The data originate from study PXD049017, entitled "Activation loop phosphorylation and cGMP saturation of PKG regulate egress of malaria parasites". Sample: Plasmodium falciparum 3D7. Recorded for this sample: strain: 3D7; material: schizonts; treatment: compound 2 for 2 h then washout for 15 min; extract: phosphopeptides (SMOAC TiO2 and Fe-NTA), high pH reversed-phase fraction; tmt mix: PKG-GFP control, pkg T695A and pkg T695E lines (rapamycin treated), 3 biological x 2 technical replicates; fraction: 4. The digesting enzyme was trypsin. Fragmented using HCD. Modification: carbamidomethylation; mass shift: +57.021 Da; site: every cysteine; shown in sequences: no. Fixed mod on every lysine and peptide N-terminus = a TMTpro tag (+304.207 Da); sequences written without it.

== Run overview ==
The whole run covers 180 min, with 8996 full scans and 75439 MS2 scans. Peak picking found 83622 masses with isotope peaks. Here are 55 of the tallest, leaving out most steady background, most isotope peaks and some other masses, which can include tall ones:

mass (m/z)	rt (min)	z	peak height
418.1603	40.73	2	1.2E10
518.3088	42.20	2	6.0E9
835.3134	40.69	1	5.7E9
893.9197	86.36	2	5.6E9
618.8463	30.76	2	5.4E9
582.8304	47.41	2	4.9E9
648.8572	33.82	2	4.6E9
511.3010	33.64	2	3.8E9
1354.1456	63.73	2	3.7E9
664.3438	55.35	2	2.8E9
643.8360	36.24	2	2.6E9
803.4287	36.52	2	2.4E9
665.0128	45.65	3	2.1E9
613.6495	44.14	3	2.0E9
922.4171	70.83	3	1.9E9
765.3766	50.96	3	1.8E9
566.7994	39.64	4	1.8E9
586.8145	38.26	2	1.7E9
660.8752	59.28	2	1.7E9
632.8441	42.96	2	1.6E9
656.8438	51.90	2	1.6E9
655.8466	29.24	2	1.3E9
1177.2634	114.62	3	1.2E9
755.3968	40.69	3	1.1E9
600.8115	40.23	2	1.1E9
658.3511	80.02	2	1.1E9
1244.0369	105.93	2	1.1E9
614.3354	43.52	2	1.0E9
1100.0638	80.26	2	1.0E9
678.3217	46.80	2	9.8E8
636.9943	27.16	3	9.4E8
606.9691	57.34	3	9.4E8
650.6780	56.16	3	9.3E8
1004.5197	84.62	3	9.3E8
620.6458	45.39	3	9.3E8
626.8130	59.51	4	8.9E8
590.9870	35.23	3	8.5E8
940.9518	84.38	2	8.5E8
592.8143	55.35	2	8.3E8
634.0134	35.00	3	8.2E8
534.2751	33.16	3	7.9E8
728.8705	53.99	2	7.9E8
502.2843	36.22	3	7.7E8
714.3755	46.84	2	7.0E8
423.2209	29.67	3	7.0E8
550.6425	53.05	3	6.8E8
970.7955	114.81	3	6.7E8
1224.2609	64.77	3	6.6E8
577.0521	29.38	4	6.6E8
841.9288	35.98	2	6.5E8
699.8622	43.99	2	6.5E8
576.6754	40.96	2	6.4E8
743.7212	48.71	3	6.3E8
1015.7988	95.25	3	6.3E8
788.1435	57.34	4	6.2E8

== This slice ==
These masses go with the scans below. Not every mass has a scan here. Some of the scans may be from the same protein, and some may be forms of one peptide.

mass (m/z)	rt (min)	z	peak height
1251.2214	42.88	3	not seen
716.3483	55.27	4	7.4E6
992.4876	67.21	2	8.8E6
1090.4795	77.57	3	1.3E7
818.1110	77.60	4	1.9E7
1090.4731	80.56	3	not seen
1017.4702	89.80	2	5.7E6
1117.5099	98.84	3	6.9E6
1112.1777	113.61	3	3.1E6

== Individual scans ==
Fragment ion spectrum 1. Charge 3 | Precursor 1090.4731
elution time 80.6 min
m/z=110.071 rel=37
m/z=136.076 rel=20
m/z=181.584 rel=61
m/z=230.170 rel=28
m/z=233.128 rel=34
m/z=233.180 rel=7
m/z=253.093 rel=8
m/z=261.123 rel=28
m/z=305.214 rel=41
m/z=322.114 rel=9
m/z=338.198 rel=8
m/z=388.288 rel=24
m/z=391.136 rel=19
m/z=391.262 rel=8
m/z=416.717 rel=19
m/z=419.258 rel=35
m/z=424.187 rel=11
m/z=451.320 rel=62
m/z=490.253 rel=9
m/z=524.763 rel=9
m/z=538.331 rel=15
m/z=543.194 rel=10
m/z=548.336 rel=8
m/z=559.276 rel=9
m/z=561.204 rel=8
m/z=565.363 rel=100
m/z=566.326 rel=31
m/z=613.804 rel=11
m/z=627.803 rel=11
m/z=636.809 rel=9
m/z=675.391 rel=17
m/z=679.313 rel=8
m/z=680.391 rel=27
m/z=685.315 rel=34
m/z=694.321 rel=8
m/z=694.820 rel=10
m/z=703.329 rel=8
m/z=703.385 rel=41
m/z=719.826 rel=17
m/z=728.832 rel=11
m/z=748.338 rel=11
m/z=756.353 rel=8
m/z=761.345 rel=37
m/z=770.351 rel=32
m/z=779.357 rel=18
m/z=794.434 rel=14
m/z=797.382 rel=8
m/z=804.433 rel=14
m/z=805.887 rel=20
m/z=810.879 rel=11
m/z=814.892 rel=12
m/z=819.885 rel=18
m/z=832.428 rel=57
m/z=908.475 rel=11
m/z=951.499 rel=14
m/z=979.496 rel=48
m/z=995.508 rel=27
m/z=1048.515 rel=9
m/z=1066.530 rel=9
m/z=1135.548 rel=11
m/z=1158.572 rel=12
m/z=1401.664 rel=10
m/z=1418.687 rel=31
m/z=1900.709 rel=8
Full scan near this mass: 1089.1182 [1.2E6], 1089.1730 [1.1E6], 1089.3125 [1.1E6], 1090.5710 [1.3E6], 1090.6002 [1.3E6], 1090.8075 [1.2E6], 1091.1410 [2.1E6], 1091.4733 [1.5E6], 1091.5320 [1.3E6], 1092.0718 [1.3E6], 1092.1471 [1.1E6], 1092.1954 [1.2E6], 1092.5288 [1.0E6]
Likeliest peptide: NFHEFSS(+79.97)HDSTVPYYS(+79.97)NNNNK, probability 20% / NFHEFSS(+79.97)HDSTVPY(+79.97)YSNNNNK, probability 15% / NFHEFSS(+79.97)HDSTVPYY(+79.97)SNNNNK, probability 15% / NFHEFSS(+79.97)HDS(+79.97)TVPYYSNNNNK, probability 10% / anything else, probability 40%
From: Clathrin heavy chain (PF3D7_1219100, Q8I5L6), if the peptide is right
Peak labels (first sequence):
y2: 565.36
y1: 451.32
b4: 832.43
b5: 979.50
b3: 703.39
cleaved tag: 305.21
imm. H: 110.07
b1: 419.26
PY-CO internal: 233.13
b2: 566.33
PY internal: 261.12
imm. Y: 136.08
b4²⁺: 416.72
a3: 675.39
a2: 538.33
a4: 804.43
a5: 951.50
b7-H3PO4: 1135.55
PYY internal: 424.19
b9-H3PO4²⁺ isotope: 694.82
b6-H2O²⁺: 524.76
b5²⁺: 490.25
b6: 1066.53
b8-H3PO4²⁺: 636.81
b6-H2O: 1048.52
y2-NH3: 548.34
HD internal: 253.09
b9-H3PO4²⁺: 694.32
a1: 391.26

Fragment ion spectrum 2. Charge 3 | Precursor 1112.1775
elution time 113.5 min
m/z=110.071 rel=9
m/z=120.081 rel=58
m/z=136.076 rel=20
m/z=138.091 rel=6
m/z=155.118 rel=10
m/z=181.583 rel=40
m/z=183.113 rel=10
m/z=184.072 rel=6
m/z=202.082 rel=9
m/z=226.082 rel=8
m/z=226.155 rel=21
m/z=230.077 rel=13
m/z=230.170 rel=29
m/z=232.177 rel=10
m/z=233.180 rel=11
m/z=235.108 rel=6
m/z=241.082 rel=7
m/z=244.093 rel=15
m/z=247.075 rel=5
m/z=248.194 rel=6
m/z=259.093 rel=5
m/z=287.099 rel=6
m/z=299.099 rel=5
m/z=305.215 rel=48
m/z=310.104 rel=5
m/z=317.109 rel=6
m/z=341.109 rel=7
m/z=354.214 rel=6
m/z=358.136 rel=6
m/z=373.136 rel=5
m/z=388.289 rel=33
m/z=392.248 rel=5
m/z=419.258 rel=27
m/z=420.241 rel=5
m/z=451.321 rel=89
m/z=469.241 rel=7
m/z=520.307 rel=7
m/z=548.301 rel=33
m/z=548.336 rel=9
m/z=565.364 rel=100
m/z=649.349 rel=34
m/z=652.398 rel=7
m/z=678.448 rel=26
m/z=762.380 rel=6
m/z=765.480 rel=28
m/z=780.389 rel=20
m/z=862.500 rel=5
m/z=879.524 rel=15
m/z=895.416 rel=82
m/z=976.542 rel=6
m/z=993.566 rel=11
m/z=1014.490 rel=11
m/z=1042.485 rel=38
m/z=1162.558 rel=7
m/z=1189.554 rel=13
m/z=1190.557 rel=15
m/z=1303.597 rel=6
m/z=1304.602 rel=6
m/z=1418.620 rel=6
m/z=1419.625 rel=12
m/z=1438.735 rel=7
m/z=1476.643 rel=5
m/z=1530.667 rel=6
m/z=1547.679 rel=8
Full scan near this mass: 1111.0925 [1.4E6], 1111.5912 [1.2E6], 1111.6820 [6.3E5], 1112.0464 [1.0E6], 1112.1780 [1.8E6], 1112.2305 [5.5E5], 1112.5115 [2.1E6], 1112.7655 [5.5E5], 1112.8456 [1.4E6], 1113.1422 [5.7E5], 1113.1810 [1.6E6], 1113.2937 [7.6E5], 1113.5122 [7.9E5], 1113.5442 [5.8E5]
Likeliest peptide: NETMDFFNDGAASIS(+79.97)NDQNNSINK, probability 50% / NETMDFFNDGAAS(+79.97)ISNDQNNSINK, probability 50%
From: Clathrin heavy chain (PF3D7_1219100, Q8I5L6)
Peak labels (first sequence):
y2: 565.36
y1: 451.32
b5: 895.42
imm. F: 120.08
cleaved tag: 305.22
b6: 1042.49
b3: 649.35
b2: 548.30
y4: 765.48
b1: 419.26
y3: 678.45
b4: 780.39
DQ internal: 244.09
b7 isotope: 1190.56
y5: 879.52
ND internal: 230.08
b7: 1189.55
a6: 1014.49
y6: 993.57
NS internal: 202.08
y2-NH3: 548.34
a2: 520.31
b8 isotope: 1304.60
b8: 1303.60
NS-H2O internal: 184.07
b9: 1418.62
NDG internal: 287.10
y6-NH3: 976.54
NDQ internal: 358.14
b4-H2O: 762.38
y5-NH3: 862.50
MD internal: 247.08

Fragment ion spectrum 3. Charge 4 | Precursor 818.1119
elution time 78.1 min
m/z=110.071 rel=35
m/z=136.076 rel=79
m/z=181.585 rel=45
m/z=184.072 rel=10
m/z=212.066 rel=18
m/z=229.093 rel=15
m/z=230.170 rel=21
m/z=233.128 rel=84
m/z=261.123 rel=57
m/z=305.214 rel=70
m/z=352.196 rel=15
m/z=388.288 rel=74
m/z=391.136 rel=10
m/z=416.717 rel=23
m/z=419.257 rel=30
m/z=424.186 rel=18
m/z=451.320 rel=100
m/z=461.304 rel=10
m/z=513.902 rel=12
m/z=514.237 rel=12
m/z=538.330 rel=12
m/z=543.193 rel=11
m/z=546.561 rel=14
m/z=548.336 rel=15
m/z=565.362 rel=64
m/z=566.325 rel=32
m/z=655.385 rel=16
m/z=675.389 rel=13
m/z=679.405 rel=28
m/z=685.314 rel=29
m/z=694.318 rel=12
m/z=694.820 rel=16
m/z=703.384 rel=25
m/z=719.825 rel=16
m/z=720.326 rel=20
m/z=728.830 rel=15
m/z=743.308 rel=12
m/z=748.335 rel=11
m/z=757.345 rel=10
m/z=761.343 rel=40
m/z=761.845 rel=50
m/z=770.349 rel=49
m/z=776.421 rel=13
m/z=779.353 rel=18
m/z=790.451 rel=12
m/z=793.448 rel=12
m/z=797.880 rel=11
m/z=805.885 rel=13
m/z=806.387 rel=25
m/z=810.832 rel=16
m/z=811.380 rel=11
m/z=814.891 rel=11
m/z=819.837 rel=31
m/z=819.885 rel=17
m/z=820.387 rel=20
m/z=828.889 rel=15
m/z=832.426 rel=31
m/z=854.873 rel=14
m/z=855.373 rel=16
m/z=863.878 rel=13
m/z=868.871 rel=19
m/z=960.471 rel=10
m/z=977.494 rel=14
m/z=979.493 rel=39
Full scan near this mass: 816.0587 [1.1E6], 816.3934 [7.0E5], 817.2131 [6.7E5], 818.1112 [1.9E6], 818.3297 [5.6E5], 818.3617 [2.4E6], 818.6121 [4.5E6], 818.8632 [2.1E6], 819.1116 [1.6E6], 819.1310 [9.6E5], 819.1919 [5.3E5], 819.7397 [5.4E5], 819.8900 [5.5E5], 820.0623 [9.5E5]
Likeliest peptide: NFHEFSS(+79.97)HDS(+79.97)TVPYYSNNNNK, probability 15% / NFHEFSS(+79.97)HDST(+79.97)VPYYSNNNNK, probability 10% / NFHEFSS(+79.97)HDSTVPYYS(+79.97)NNNNK, probability 10% / NFHEFSS(+79.97)HDSTVPY(+79.97)YSNNNNK, probability 10% / anything else, probability 55%
From: Clathrin heavy chain (PF3D7_1219100, Q8I5L6), if the peptide is right
Peak labels (first sequence):
y1: 451.32
imm. Y: 136.08
cleaved tag: 305.21
y2: 565.36
b5: 979.49
imm. H: 110.07
b2: 566.33
b4: 832.43
b1: 419.26
y3: 679.41
b3: 703.38
b4²⁺: 416.72
PYY internal: 424.19
b9-H3PO4²⁺ isotope: 694.82
y2-NH3: 548.34
b3²⁺: 352.20
y6-NH3: 977.49
a3: 675.39
y4-NH3: 776.42
y4: 793.45
b9²⁺: 743.31
a2: 538.33
b9-H3PO4²⁺: 694.32

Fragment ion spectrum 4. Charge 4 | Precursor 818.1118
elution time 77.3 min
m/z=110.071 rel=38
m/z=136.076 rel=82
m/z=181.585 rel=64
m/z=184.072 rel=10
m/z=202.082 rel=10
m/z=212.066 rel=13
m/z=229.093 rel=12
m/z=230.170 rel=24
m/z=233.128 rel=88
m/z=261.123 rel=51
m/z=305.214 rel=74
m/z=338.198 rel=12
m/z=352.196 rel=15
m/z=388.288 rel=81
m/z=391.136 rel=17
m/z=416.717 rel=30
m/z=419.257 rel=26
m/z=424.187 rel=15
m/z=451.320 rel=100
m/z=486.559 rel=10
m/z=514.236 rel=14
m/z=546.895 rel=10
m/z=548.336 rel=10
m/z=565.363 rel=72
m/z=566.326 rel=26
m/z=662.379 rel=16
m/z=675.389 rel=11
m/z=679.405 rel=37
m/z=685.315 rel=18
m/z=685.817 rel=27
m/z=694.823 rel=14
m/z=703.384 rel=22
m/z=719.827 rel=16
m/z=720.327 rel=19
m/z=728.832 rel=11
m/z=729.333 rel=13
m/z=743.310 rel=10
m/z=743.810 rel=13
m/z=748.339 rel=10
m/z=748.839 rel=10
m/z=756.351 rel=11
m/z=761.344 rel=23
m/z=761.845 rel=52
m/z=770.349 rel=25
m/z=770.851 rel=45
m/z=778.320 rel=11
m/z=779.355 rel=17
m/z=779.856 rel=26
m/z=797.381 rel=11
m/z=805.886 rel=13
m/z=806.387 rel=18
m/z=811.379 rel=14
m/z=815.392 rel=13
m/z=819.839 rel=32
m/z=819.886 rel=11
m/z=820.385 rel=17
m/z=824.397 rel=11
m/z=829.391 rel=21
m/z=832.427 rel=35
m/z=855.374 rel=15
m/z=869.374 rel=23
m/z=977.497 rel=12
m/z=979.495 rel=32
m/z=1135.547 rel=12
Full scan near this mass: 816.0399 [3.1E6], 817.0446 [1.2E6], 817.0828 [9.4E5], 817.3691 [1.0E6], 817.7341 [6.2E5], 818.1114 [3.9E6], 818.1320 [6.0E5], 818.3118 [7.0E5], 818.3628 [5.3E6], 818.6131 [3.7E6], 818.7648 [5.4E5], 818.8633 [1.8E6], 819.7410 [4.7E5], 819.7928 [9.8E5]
Likeliest peptide: NFHEFS(+79.97)SHDS(+79.97)TVPYYSNNNNK, probability 15% / NFHEFSS(+79.97)HDS(+79.97)TVPYYSNNNNK, probability 15% / NFHEFS(+79.97)SHDSTVPY(+79.97)YSNNNNK, probability 10% / NFHEFS(+79.97)SHDST(+79.97)VPYYSNNNNK, probability 10% / anything else, probability 50%
From: Clathrin heavy chain (PF3D7_1219100, Q8I5L6), if the peptide is right
Peak labels (first sequence):
y1: 451.32
imm. Y: 136.08
cleaved tag: 305.21
y2: 565.36
imm. H: 110.07
y3: 679.41
b4: 832.43
b5: 979.50
b4²⁺: 416.72
b1: 419.26
b2: 566.33
b3: 703.38
y3-NH3: 662.38
b3²⁺: 352.20
PYY internal: 424.19
b9²⁺ isotope: 743.81
y6-NH3: 977.50
b7-H3PO4: 1135.55
a3: 675.39
y2-NH3: 548.34
b9²⁺: 743.31

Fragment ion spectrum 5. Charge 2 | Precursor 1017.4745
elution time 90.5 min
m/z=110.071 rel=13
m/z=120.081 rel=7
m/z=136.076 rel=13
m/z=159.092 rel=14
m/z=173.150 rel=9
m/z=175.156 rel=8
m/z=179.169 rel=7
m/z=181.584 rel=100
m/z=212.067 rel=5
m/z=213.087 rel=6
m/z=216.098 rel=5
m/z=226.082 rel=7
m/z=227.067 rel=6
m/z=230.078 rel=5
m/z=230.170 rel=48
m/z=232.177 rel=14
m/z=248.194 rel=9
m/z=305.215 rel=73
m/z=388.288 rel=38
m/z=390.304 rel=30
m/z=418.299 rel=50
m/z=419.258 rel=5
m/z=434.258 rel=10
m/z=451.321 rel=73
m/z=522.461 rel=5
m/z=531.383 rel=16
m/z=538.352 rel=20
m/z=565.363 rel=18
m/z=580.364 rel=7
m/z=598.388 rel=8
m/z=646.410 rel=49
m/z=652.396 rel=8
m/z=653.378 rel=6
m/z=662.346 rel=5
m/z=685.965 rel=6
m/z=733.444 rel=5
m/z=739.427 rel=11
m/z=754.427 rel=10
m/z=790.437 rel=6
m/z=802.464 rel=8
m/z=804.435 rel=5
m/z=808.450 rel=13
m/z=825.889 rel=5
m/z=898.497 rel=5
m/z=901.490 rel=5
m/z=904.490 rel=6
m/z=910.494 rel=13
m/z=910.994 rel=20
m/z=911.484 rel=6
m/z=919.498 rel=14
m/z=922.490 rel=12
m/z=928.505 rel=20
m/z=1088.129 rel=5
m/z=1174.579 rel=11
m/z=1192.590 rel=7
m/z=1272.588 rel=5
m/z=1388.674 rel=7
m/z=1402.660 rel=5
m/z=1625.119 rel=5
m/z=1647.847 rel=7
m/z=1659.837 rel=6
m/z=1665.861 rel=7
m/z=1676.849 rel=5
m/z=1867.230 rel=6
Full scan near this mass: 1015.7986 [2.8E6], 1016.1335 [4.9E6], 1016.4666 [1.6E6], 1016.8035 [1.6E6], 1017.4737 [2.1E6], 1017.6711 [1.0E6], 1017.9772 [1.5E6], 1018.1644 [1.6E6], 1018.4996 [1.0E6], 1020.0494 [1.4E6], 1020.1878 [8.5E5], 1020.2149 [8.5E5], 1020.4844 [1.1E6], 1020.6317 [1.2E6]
Likeliest peptide: LLDSS(+79.97)NNS(+79.97)SSNK, probability 90%
From: Transcription initiation TFIID-like, putative (PF3D7_1428800.2, A0A144A3A5)
Peak labels:
cleaved tag: 305.22
y1: 451.32
b1: 418.30
b3: 646.41
a1: 390.30
y2: 565.36
b2: 531.38
y5-H3PO4: 808.45
y6-H3PO4: 922.49
y4: 739.43
y3: 652.40
b5-H3PO4: 802.46
b4: 733.44

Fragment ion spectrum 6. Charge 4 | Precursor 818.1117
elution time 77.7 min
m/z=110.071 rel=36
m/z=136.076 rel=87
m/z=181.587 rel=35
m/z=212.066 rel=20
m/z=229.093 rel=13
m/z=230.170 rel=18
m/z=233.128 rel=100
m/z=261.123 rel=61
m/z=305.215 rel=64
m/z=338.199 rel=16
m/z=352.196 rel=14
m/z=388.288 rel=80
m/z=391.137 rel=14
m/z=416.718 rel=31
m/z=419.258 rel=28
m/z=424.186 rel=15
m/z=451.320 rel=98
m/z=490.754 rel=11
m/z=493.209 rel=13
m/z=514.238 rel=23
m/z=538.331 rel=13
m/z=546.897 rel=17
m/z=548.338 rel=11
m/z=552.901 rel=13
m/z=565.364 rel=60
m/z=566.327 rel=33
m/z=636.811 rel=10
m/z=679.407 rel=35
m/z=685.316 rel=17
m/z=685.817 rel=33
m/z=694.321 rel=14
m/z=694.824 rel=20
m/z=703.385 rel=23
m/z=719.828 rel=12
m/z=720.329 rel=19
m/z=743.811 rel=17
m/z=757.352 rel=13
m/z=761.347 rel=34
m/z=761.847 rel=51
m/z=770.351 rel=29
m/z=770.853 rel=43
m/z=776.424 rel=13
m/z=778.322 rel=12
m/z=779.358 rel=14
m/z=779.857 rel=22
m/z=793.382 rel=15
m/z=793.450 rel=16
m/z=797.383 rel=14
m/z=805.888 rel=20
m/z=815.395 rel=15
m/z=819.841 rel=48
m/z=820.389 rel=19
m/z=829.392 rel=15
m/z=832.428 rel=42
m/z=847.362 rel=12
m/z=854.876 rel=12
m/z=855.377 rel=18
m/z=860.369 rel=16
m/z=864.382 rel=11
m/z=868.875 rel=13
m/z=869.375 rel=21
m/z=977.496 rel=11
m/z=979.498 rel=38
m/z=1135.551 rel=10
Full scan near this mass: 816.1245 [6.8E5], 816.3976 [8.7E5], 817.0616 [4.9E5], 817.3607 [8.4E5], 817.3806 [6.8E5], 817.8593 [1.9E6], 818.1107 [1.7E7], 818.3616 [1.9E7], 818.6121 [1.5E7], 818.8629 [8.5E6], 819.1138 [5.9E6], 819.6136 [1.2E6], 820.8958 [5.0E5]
Likeliest peptide: NFHEFSS(+79.97)HDS(+79.97)TVPYYSNNNNK, probability 20% / NFHEFS(+79.97)SHDS(+79.97)TVPYYSNNNNK, probability 15% / NFHEFSS(+79.97)HDST(+79.97)VPYYSNNNNK, probability 10% / NFHEFSS(+79.97)HDSTVPY(+79.97)YSNNNNK, probability 10% / anything else, probability 45%
From: Clathrin heavy chain (PF3D7_1219100, Q8I5L6), if the peptide is right
Peak labels (first sequence):
y1: 451.32
imm. Y: 136.08
cleaved tag: 305.22
y2: 565.36
b4: 832.43
b5: 979.50
imm. H: 110.07
y3: 679.41
b2: 566.33
b4²⁺: 416.72
b1: 419.26
b3: 703.39
b9-H3PO4²⁺ isotope: 694.82
y4: 793.45
b4-NH3: 815.40
PYY internal: 424.19
b9-H3PO4²⁺: 694.32
b3²⁺: 352.20
a2: 538.33
y4-NH3: 776.42
y2-NH3: 548.34
y6-NH3: 977.50
b7-H3PO4: 1135.55
b8-H3PO4²⁺: 636.81

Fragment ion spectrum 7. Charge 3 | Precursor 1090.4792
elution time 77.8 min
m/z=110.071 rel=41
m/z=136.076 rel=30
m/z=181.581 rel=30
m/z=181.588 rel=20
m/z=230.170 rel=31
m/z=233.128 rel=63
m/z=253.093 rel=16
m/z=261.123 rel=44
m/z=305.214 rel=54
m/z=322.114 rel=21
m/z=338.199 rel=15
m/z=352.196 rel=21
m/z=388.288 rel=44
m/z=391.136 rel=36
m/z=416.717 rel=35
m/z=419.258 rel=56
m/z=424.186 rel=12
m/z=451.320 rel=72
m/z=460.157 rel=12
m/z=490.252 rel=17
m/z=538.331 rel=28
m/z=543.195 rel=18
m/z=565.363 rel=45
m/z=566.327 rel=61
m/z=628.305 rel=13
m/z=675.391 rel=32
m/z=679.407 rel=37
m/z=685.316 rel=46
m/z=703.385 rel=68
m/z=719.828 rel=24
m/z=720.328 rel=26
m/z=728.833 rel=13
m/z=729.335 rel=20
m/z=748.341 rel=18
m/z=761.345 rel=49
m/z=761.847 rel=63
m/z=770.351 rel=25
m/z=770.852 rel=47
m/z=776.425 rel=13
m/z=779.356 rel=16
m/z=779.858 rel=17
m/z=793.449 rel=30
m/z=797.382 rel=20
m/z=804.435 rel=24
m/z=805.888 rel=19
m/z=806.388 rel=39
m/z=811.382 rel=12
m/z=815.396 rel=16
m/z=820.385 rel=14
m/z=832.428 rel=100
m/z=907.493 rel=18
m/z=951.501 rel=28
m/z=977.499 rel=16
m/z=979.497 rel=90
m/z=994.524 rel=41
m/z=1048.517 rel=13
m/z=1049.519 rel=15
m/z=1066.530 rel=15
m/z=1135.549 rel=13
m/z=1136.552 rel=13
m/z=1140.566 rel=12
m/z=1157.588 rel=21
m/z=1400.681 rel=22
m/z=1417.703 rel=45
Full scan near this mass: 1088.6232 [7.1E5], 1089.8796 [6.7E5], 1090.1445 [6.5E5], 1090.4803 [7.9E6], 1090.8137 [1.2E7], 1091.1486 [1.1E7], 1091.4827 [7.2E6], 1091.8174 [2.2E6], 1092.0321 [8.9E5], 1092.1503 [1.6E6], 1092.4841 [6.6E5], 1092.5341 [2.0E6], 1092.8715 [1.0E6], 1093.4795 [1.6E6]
Likeliest peptide: NFHEFSS(+79.97)HDS(+79.97)TVPYYSNNNNK, probability 50% / NFHEFSSHDS(+79.97)T(+79.97)VPYYSNNNNK, probability 25% / NFHEFSS(+79.97)HDST(+79.97)VPYYSNNNNK, probability 15%
From: Clathrin heavy chain (PF3D7_1219100, Q8I5L6)
Peak labels (first sequence):
b4: 832.43
b5: 979.50
y1: 451.32
b3: 703.39
PY-CO internal: 233.13
b2: 566.33
b1: 419.26
cleaved tag: 305.21
y2: 565.36
y9: 1417.70
PY internal: 261.12
y6: 994.52
imm. H: 110.07
y3: 679.41
b4²⁺: 416.72
a3: 675.39
imm. Y: 136.08
y4: 793.45
a2: 538.33
a5: 951.50
a4: 804.44
y9-NH3: 1400.68
b3²⁺: 352.20
y7: 1157.59
y5: 907.49
b5²⁺: 490.25
b4-NH3: 815.40
y6-NH3: 977.50
HD internal: 253.09
b6-H2O isotope: 1049.52
b6: 1066.53
b6-H2O: 1048.52
y4-NH3: 776.43
b7-H3PO4 isotope: 1136.55
b7-H3PO4: 1135.55
y7-NH3: 1140.57
PYY internal: 424.19

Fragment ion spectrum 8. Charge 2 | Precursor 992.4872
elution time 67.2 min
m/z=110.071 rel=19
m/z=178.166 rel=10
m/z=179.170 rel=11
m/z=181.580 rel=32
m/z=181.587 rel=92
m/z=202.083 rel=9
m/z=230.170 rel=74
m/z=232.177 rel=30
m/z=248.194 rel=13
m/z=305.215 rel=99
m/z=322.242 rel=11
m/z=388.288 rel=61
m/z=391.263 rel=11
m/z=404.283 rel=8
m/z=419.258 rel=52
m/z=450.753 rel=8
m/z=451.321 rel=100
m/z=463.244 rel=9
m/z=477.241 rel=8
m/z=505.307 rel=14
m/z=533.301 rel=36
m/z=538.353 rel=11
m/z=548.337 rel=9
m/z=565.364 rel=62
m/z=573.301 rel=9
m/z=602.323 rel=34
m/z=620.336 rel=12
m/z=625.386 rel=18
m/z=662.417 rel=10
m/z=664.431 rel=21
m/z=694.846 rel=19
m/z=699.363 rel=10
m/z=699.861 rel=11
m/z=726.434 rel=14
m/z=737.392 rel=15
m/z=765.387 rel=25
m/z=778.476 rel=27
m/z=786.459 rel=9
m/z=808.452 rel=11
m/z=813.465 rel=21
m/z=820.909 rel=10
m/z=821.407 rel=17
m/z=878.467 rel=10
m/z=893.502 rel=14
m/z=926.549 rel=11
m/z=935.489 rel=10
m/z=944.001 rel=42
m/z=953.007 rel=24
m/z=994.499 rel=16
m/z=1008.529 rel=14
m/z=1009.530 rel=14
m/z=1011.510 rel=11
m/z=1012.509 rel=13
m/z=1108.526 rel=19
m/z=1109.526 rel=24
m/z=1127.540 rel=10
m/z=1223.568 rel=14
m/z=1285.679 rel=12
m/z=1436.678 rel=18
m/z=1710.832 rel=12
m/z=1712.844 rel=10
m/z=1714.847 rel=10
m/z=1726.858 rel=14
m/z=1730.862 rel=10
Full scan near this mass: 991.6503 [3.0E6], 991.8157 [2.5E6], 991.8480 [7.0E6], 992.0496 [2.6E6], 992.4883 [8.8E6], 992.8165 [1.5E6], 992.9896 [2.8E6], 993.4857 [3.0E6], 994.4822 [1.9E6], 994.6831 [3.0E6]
Likeliest peptide: NNS(+79.97)YLDDNVNK, probability 99%
From: Transcription initiation TFIID-like, putative (PF3D7_1428800.2, A0A144A3A5)
Peak labels:
y1: 451.32
cleaved tag: 305.22
y2: 565.36
b1: 419.26
b2: 533.30
b3-H3PO4: 602.32
y4: 778.48
b4-H3PO4: 765.39
b7-H3PO4 isotope: 1109.53
y3: 664.43
b7-H3PO4: 1108.53
y6 isotope: 1009.53
y5: 893.50
a2: 505.31
y6: 1008.53
a1: 391.26
b5-H3PO4: 878.47
y2-NH3: 548.34

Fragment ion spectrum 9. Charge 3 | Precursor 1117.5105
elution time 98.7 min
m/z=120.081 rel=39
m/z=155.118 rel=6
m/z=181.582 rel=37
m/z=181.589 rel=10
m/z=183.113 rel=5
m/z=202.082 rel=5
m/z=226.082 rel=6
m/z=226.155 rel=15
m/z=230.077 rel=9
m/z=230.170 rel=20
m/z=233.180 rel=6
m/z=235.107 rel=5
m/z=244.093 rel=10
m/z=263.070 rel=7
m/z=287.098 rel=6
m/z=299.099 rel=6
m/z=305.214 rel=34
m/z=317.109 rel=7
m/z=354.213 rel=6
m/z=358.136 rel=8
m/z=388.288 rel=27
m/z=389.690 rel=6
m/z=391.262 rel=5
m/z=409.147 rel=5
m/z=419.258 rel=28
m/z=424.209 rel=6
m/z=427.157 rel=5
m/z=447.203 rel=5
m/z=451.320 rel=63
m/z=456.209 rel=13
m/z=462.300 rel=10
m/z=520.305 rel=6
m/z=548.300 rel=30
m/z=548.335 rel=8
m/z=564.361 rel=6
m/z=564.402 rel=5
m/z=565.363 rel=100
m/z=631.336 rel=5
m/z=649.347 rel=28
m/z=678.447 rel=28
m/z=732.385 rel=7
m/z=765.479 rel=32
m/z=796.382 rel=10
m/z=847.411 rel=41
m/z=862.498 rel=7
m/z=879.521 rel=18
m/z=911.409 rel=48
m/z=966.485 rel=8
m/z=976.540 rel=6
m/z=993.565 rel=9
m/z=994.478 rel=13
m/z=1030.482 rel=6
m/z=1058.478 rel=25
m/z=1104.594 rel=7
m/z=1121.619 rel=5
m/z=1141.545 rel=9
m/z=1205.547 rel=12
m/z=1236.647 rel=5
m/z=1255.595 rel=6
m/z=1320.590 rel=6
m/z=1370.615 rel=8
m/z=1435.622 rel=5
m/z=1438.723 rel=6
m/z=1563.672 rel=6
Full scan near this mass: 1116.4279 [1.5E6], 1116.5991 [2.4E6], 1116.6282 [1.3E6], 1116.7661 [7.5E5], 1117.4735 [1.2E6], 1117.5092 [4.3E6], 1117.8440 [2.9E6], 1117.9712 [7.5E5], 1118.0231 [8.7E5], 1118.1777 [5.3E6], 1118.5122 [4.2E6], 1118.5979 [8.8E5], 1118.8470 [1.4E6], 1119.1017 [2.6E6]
Likeliest peptide: NETM(+15.99)DFFNDGAAS(+79.97)ISNDQNNSINK, probability 50% / NETM(+15.99)DFFNDGAASIS(+79.97)NDQNNSINK, probability 45%
From: Clathrin heavy chain (PF3D7_1219100, Q8I5L6)
Peak labels (first sequence):
y2: 565.36
y1: 451.32
b5: 911.41
b5-CH4SO: 847.41
imm. F: 120.08
cleaved tag: 305.21
y4: 765.48
b2: 548.30
y3: 678.45
b3: 649.35
b1: 419.26
b6: 1058.48
y5: 879.52
b6-CH4SO: 994.48
b7: 1205.55
b4: 796.38
DQ internal: 244.09
ND internal: 230.08
y6: 993.57
b7-CH4SO: 1141.55
NDQ internal: 358.14
b9-CH4SO: 1370.62
y2-NH3: 548.34
b4-CH4SO: 732.39
y5-NH3: 862.50
SND internal: 317.11
y7-NH3: 1104.59
M(+15.99)D internal: 263.07
NDG internal: 287.10
y6-NH3: 976.54
a2: 520.31
a6: 1030.48
b8-CH4SO: 1255.60
SND-H2O internal: 299.10
a1: 391.26
b3-H2O: 631.34
SN internal: 202.08
y7: 1121.62
y8: 1236.65

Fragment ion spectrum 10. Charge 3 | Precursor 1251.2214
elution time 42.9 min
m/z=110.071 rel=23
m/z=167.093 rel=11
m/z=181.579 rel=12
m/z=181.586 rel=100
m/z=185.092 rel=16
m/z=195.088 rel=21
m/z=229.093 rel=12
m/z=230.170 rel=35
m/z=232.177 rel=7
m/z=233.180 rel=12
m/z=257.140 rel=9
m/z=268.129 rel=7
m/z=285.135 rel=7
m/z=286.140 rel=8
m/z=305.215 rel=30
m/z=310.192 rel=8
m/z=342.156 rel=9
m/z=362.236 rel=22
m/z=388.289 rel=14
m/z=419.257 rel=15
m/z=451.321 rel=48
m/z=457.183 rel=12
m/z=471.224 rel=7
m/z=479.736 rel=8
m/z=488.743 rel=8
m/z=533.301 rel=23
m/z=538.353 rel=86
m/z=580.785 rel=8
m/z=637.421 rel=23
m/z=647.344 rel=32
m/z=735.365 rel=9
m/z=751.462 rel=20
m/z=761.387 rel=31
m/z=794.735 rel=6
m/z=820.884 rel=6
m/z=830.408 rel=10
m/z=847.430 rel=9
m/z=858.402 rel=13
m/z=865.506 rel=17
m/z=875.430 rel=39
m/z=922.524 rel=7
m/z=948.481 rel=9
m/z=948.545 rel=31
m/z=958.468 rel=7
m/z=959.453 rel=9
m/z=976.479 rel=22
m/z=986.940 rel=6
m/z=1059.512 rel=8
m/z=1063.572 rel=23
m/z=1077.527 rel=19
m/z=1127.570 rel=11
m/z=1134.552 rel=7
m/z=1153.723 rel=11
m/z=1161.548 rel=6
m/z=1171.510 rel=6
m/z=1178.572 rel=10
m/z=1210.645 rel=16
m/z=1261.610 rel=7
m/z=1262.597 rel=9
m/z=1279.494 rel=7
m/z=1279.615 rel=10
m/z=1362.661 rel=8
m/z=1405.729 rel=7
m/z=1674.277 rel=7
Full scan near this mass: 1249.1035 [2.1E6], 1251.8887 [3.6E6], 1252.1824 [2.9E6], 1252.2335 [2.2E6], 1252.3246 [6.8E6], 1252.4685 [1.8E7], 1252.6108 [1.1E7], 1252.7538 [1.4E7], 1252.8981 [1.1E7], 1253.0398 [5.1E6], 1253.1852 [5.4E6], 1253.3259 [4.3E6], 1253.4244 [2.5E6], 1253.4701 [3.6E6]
Likeliest peptide: GGNNNNTTTTTTTTS(+79.97)NM(+15.99)GDGHFDM(+15.99)NNVSK, probability 30% / GGNNNNTTTTTTT(+79.97)TSNM(+15.99)GDGHFDM(+15.99)NNVSK, probability 20% / GGNNNNTTTTTT(+79.97)TTSNM(+15.99)GDGHFDM(+15.99)NNVSK, probability 15% / GGNNNNTTTTTTTT(+79.97)SNM(+15.99)GDGHFDM(+15.99)NNVSK, probability 15% / anything else, probability 20%
From: Clathrin heavy chain (PF3D7_1219100, Q8I5L6), if the peptide is right
Peak labels (first sequence):
y2: 538.35
y1: 451.32
b6: 875.43
b4: 647.34
b5: 761.39
y6-CH4SO: 948.55
cleaved tag: 305.22
b3: 533.30
y7-CH4SO: 1063.57
y3: 637.42
imm. H: 110.07
b7: 976.48
b1: 362.24
GH internal: 195.09
y4: 751.46
b8: 1077.53
y5: 865.51
y8-CH4SO: 1210.65
b2: 419.26
b6-NH3: 858.40
NNNN internal: 457.18
NN internal: 229.09
y7: 1127.57
GH-CO internal: 167.09
b10: 1279.62
b9: 1178.57
a6: 847.43
a7: 948.48
b10-NH3: 1262.60
HF-CO internal: 257.14
GHF internal: 342.16
b7-NH3: 959.45
b8-H2O: 1059.51
b11-H2O: 1362.66
HF internal: 285.14
b7-H2O: 958.47
b10-H2O: 1261.61
y12²⁺: 820.88
b9-NH3: 1161.55

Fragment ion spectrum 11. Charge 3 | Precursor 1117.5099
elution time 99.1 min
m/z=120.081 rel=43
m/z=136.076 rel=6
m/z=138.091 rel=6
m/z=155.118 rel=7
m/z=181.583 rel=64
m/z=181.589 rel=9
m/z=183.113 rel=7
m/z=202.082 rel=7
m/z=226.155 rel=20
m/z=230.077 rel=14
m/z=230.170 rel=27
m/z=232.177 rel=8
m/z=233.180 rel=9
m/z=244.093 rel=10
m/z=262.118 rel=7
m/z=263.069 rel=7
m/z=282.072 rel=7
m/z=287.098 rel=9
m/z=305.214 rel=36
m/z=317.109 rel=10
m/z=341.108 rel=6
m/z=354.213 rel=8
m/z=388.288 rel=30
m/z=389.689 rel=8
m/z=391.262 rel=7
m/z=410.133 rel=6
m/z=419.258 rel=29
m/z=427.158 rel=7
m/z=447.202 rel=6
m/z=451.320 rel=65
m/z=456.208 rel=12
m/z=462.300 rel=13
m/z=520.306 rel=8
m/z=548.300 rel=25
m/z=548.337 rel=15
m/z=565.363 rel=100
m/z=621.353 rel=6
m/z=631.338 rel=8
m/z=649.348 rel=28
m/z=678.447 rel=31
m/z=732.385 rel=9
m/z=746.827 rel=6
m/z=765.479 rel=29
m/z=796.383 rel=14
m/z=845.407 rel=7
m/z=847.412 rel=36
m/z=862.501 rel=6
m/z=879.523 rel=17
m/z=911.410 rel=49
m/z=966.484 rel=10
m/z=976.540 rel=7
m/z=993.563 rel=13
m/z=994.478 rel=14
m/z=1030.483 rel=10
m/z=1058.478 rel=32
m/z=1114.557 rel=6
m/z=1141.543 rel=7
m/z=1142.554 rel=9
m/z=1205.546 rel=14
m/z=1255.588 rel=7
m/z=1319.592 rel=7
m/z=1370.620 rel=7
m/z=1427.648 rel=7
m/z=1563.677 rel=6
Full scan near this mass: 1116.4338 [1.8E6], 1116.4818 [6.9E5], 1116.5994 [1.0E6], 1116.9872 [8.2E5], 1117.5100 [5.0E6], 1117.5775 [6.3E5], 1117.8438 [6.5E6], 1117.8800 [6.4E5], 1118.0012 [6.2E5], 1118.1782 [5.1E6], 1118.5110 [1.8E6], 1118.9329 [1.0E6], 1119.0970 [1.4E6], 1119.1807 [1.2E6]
Likeliest peptide: NETM(+15.99)DFFNDGAASIS(+79.97)NDQNNSINK, probability 50% / NETM(+15.99)DFFNDGAAS(+79.97)ISNDQNNSINK, probability 50%
From: Clathrin heavy chain (PF3D7_1219100, Q8I5L6)
Peak labels (first sequence):
y2: 565.36
y1: 451.32
b5: 911.41
imm. F: 120.08
b5-CH4SO: 847.41
cleaved tag: 305.21
b6: 1058.48
y3: 678.45
b1: 419.26
y4: 765.48
b3: 649.35
b2: 548.30
y5: 879.52
y2-NH3: 548.34
b6-CH4SO: 994.48
b7: 1205.55
b4: 796.38
ND internal: 230.08
y6: 993.56
DQ internal: 244.09
a6: 1030.48
b7-CH4SO isotope: 1142.55
NDG internal: 287.10
b4-CH4SO: 732.39
b3-H2O: 631.34
a2: 520.31
b9-CH4SO: 1370.62
FN internal: 262.12
b8: 1319.59
b8-CH4SO: 1255.59
y6-NH3: 976.54
NS internal: 202.08
b7-CH4SO: 1141.54
M(+15.99)D internal: 263.07
b10-CH4SO: 1427.65
a1: 391.26
y5-NH3: 862.50
a3: 621.35

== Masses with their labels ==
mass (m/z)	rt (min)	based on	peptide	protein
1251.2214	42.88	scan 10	GGNNNNTTTTTTTTS(+79.97)NM(+15.99)GDGHFDM(+15.99)NNVSK (only a guess)	Clathrin heavy chain (Q8I5L6), if the peptide is right
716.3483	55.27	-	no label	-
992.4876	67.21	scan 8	NNS(+79.97)YLDDNVNK	Transcription initiation TFIID-like, putative (A0A144A3A5)
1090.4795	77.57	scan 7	NFHEFSS(+79.97)HDS(+79.97)TVPYYSNNNNK (site uncertain)	Clathrin heavy chain (Q8I5L6)
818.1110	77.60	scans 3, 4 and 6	NFHEFSS(+79.97)HDS(+79.97)TVPYYSNNNNK (only a guess)	Clathrin heavy chain (Q8I5L6), if the peptide is right
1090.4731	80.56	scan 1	NFHEFSS(+79.97)HDSTVPYYS(+79.97)NNNNK (only a guess)	Clathrin heavy chain (Q8I5L6), if the peptide is right
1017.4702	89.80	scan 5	LLDSS(+79.97)NNS(+79.97)SSNK	Transcription initiation TFIID-like, putative (A0A144A3A5)
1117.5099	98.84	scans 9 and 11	NETM(+15.99)DFFNDGAAS(+79.97)ISNDQNNSINK (site uncertain)	Clathrin heavy chain (Q8I5L6)
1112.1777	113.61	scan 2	NETMDFFNDGAASIS(+79.97)NDQNNSINK (site uncertain)	Clathrin heavy chain (Q8I5L6)

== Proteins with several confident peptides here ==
- Scans 2, 7, 9 and 11: 2 peptides of Clathrin heavy chain (PF3D7_1219100, Q8I5L6). These scans cover residues 615-638 and 1306-1326 of its 1997 residues. Scans 1, 3, 4, 6 and 10 may belong here too.
- Scans 5 and 8: 2 peptides of Transcription initiation TFIID-like, putative (PF3D7_1428800.2, A0A144A3A5). These scans cover residues 127-138 and 155-165 of its 368 residues.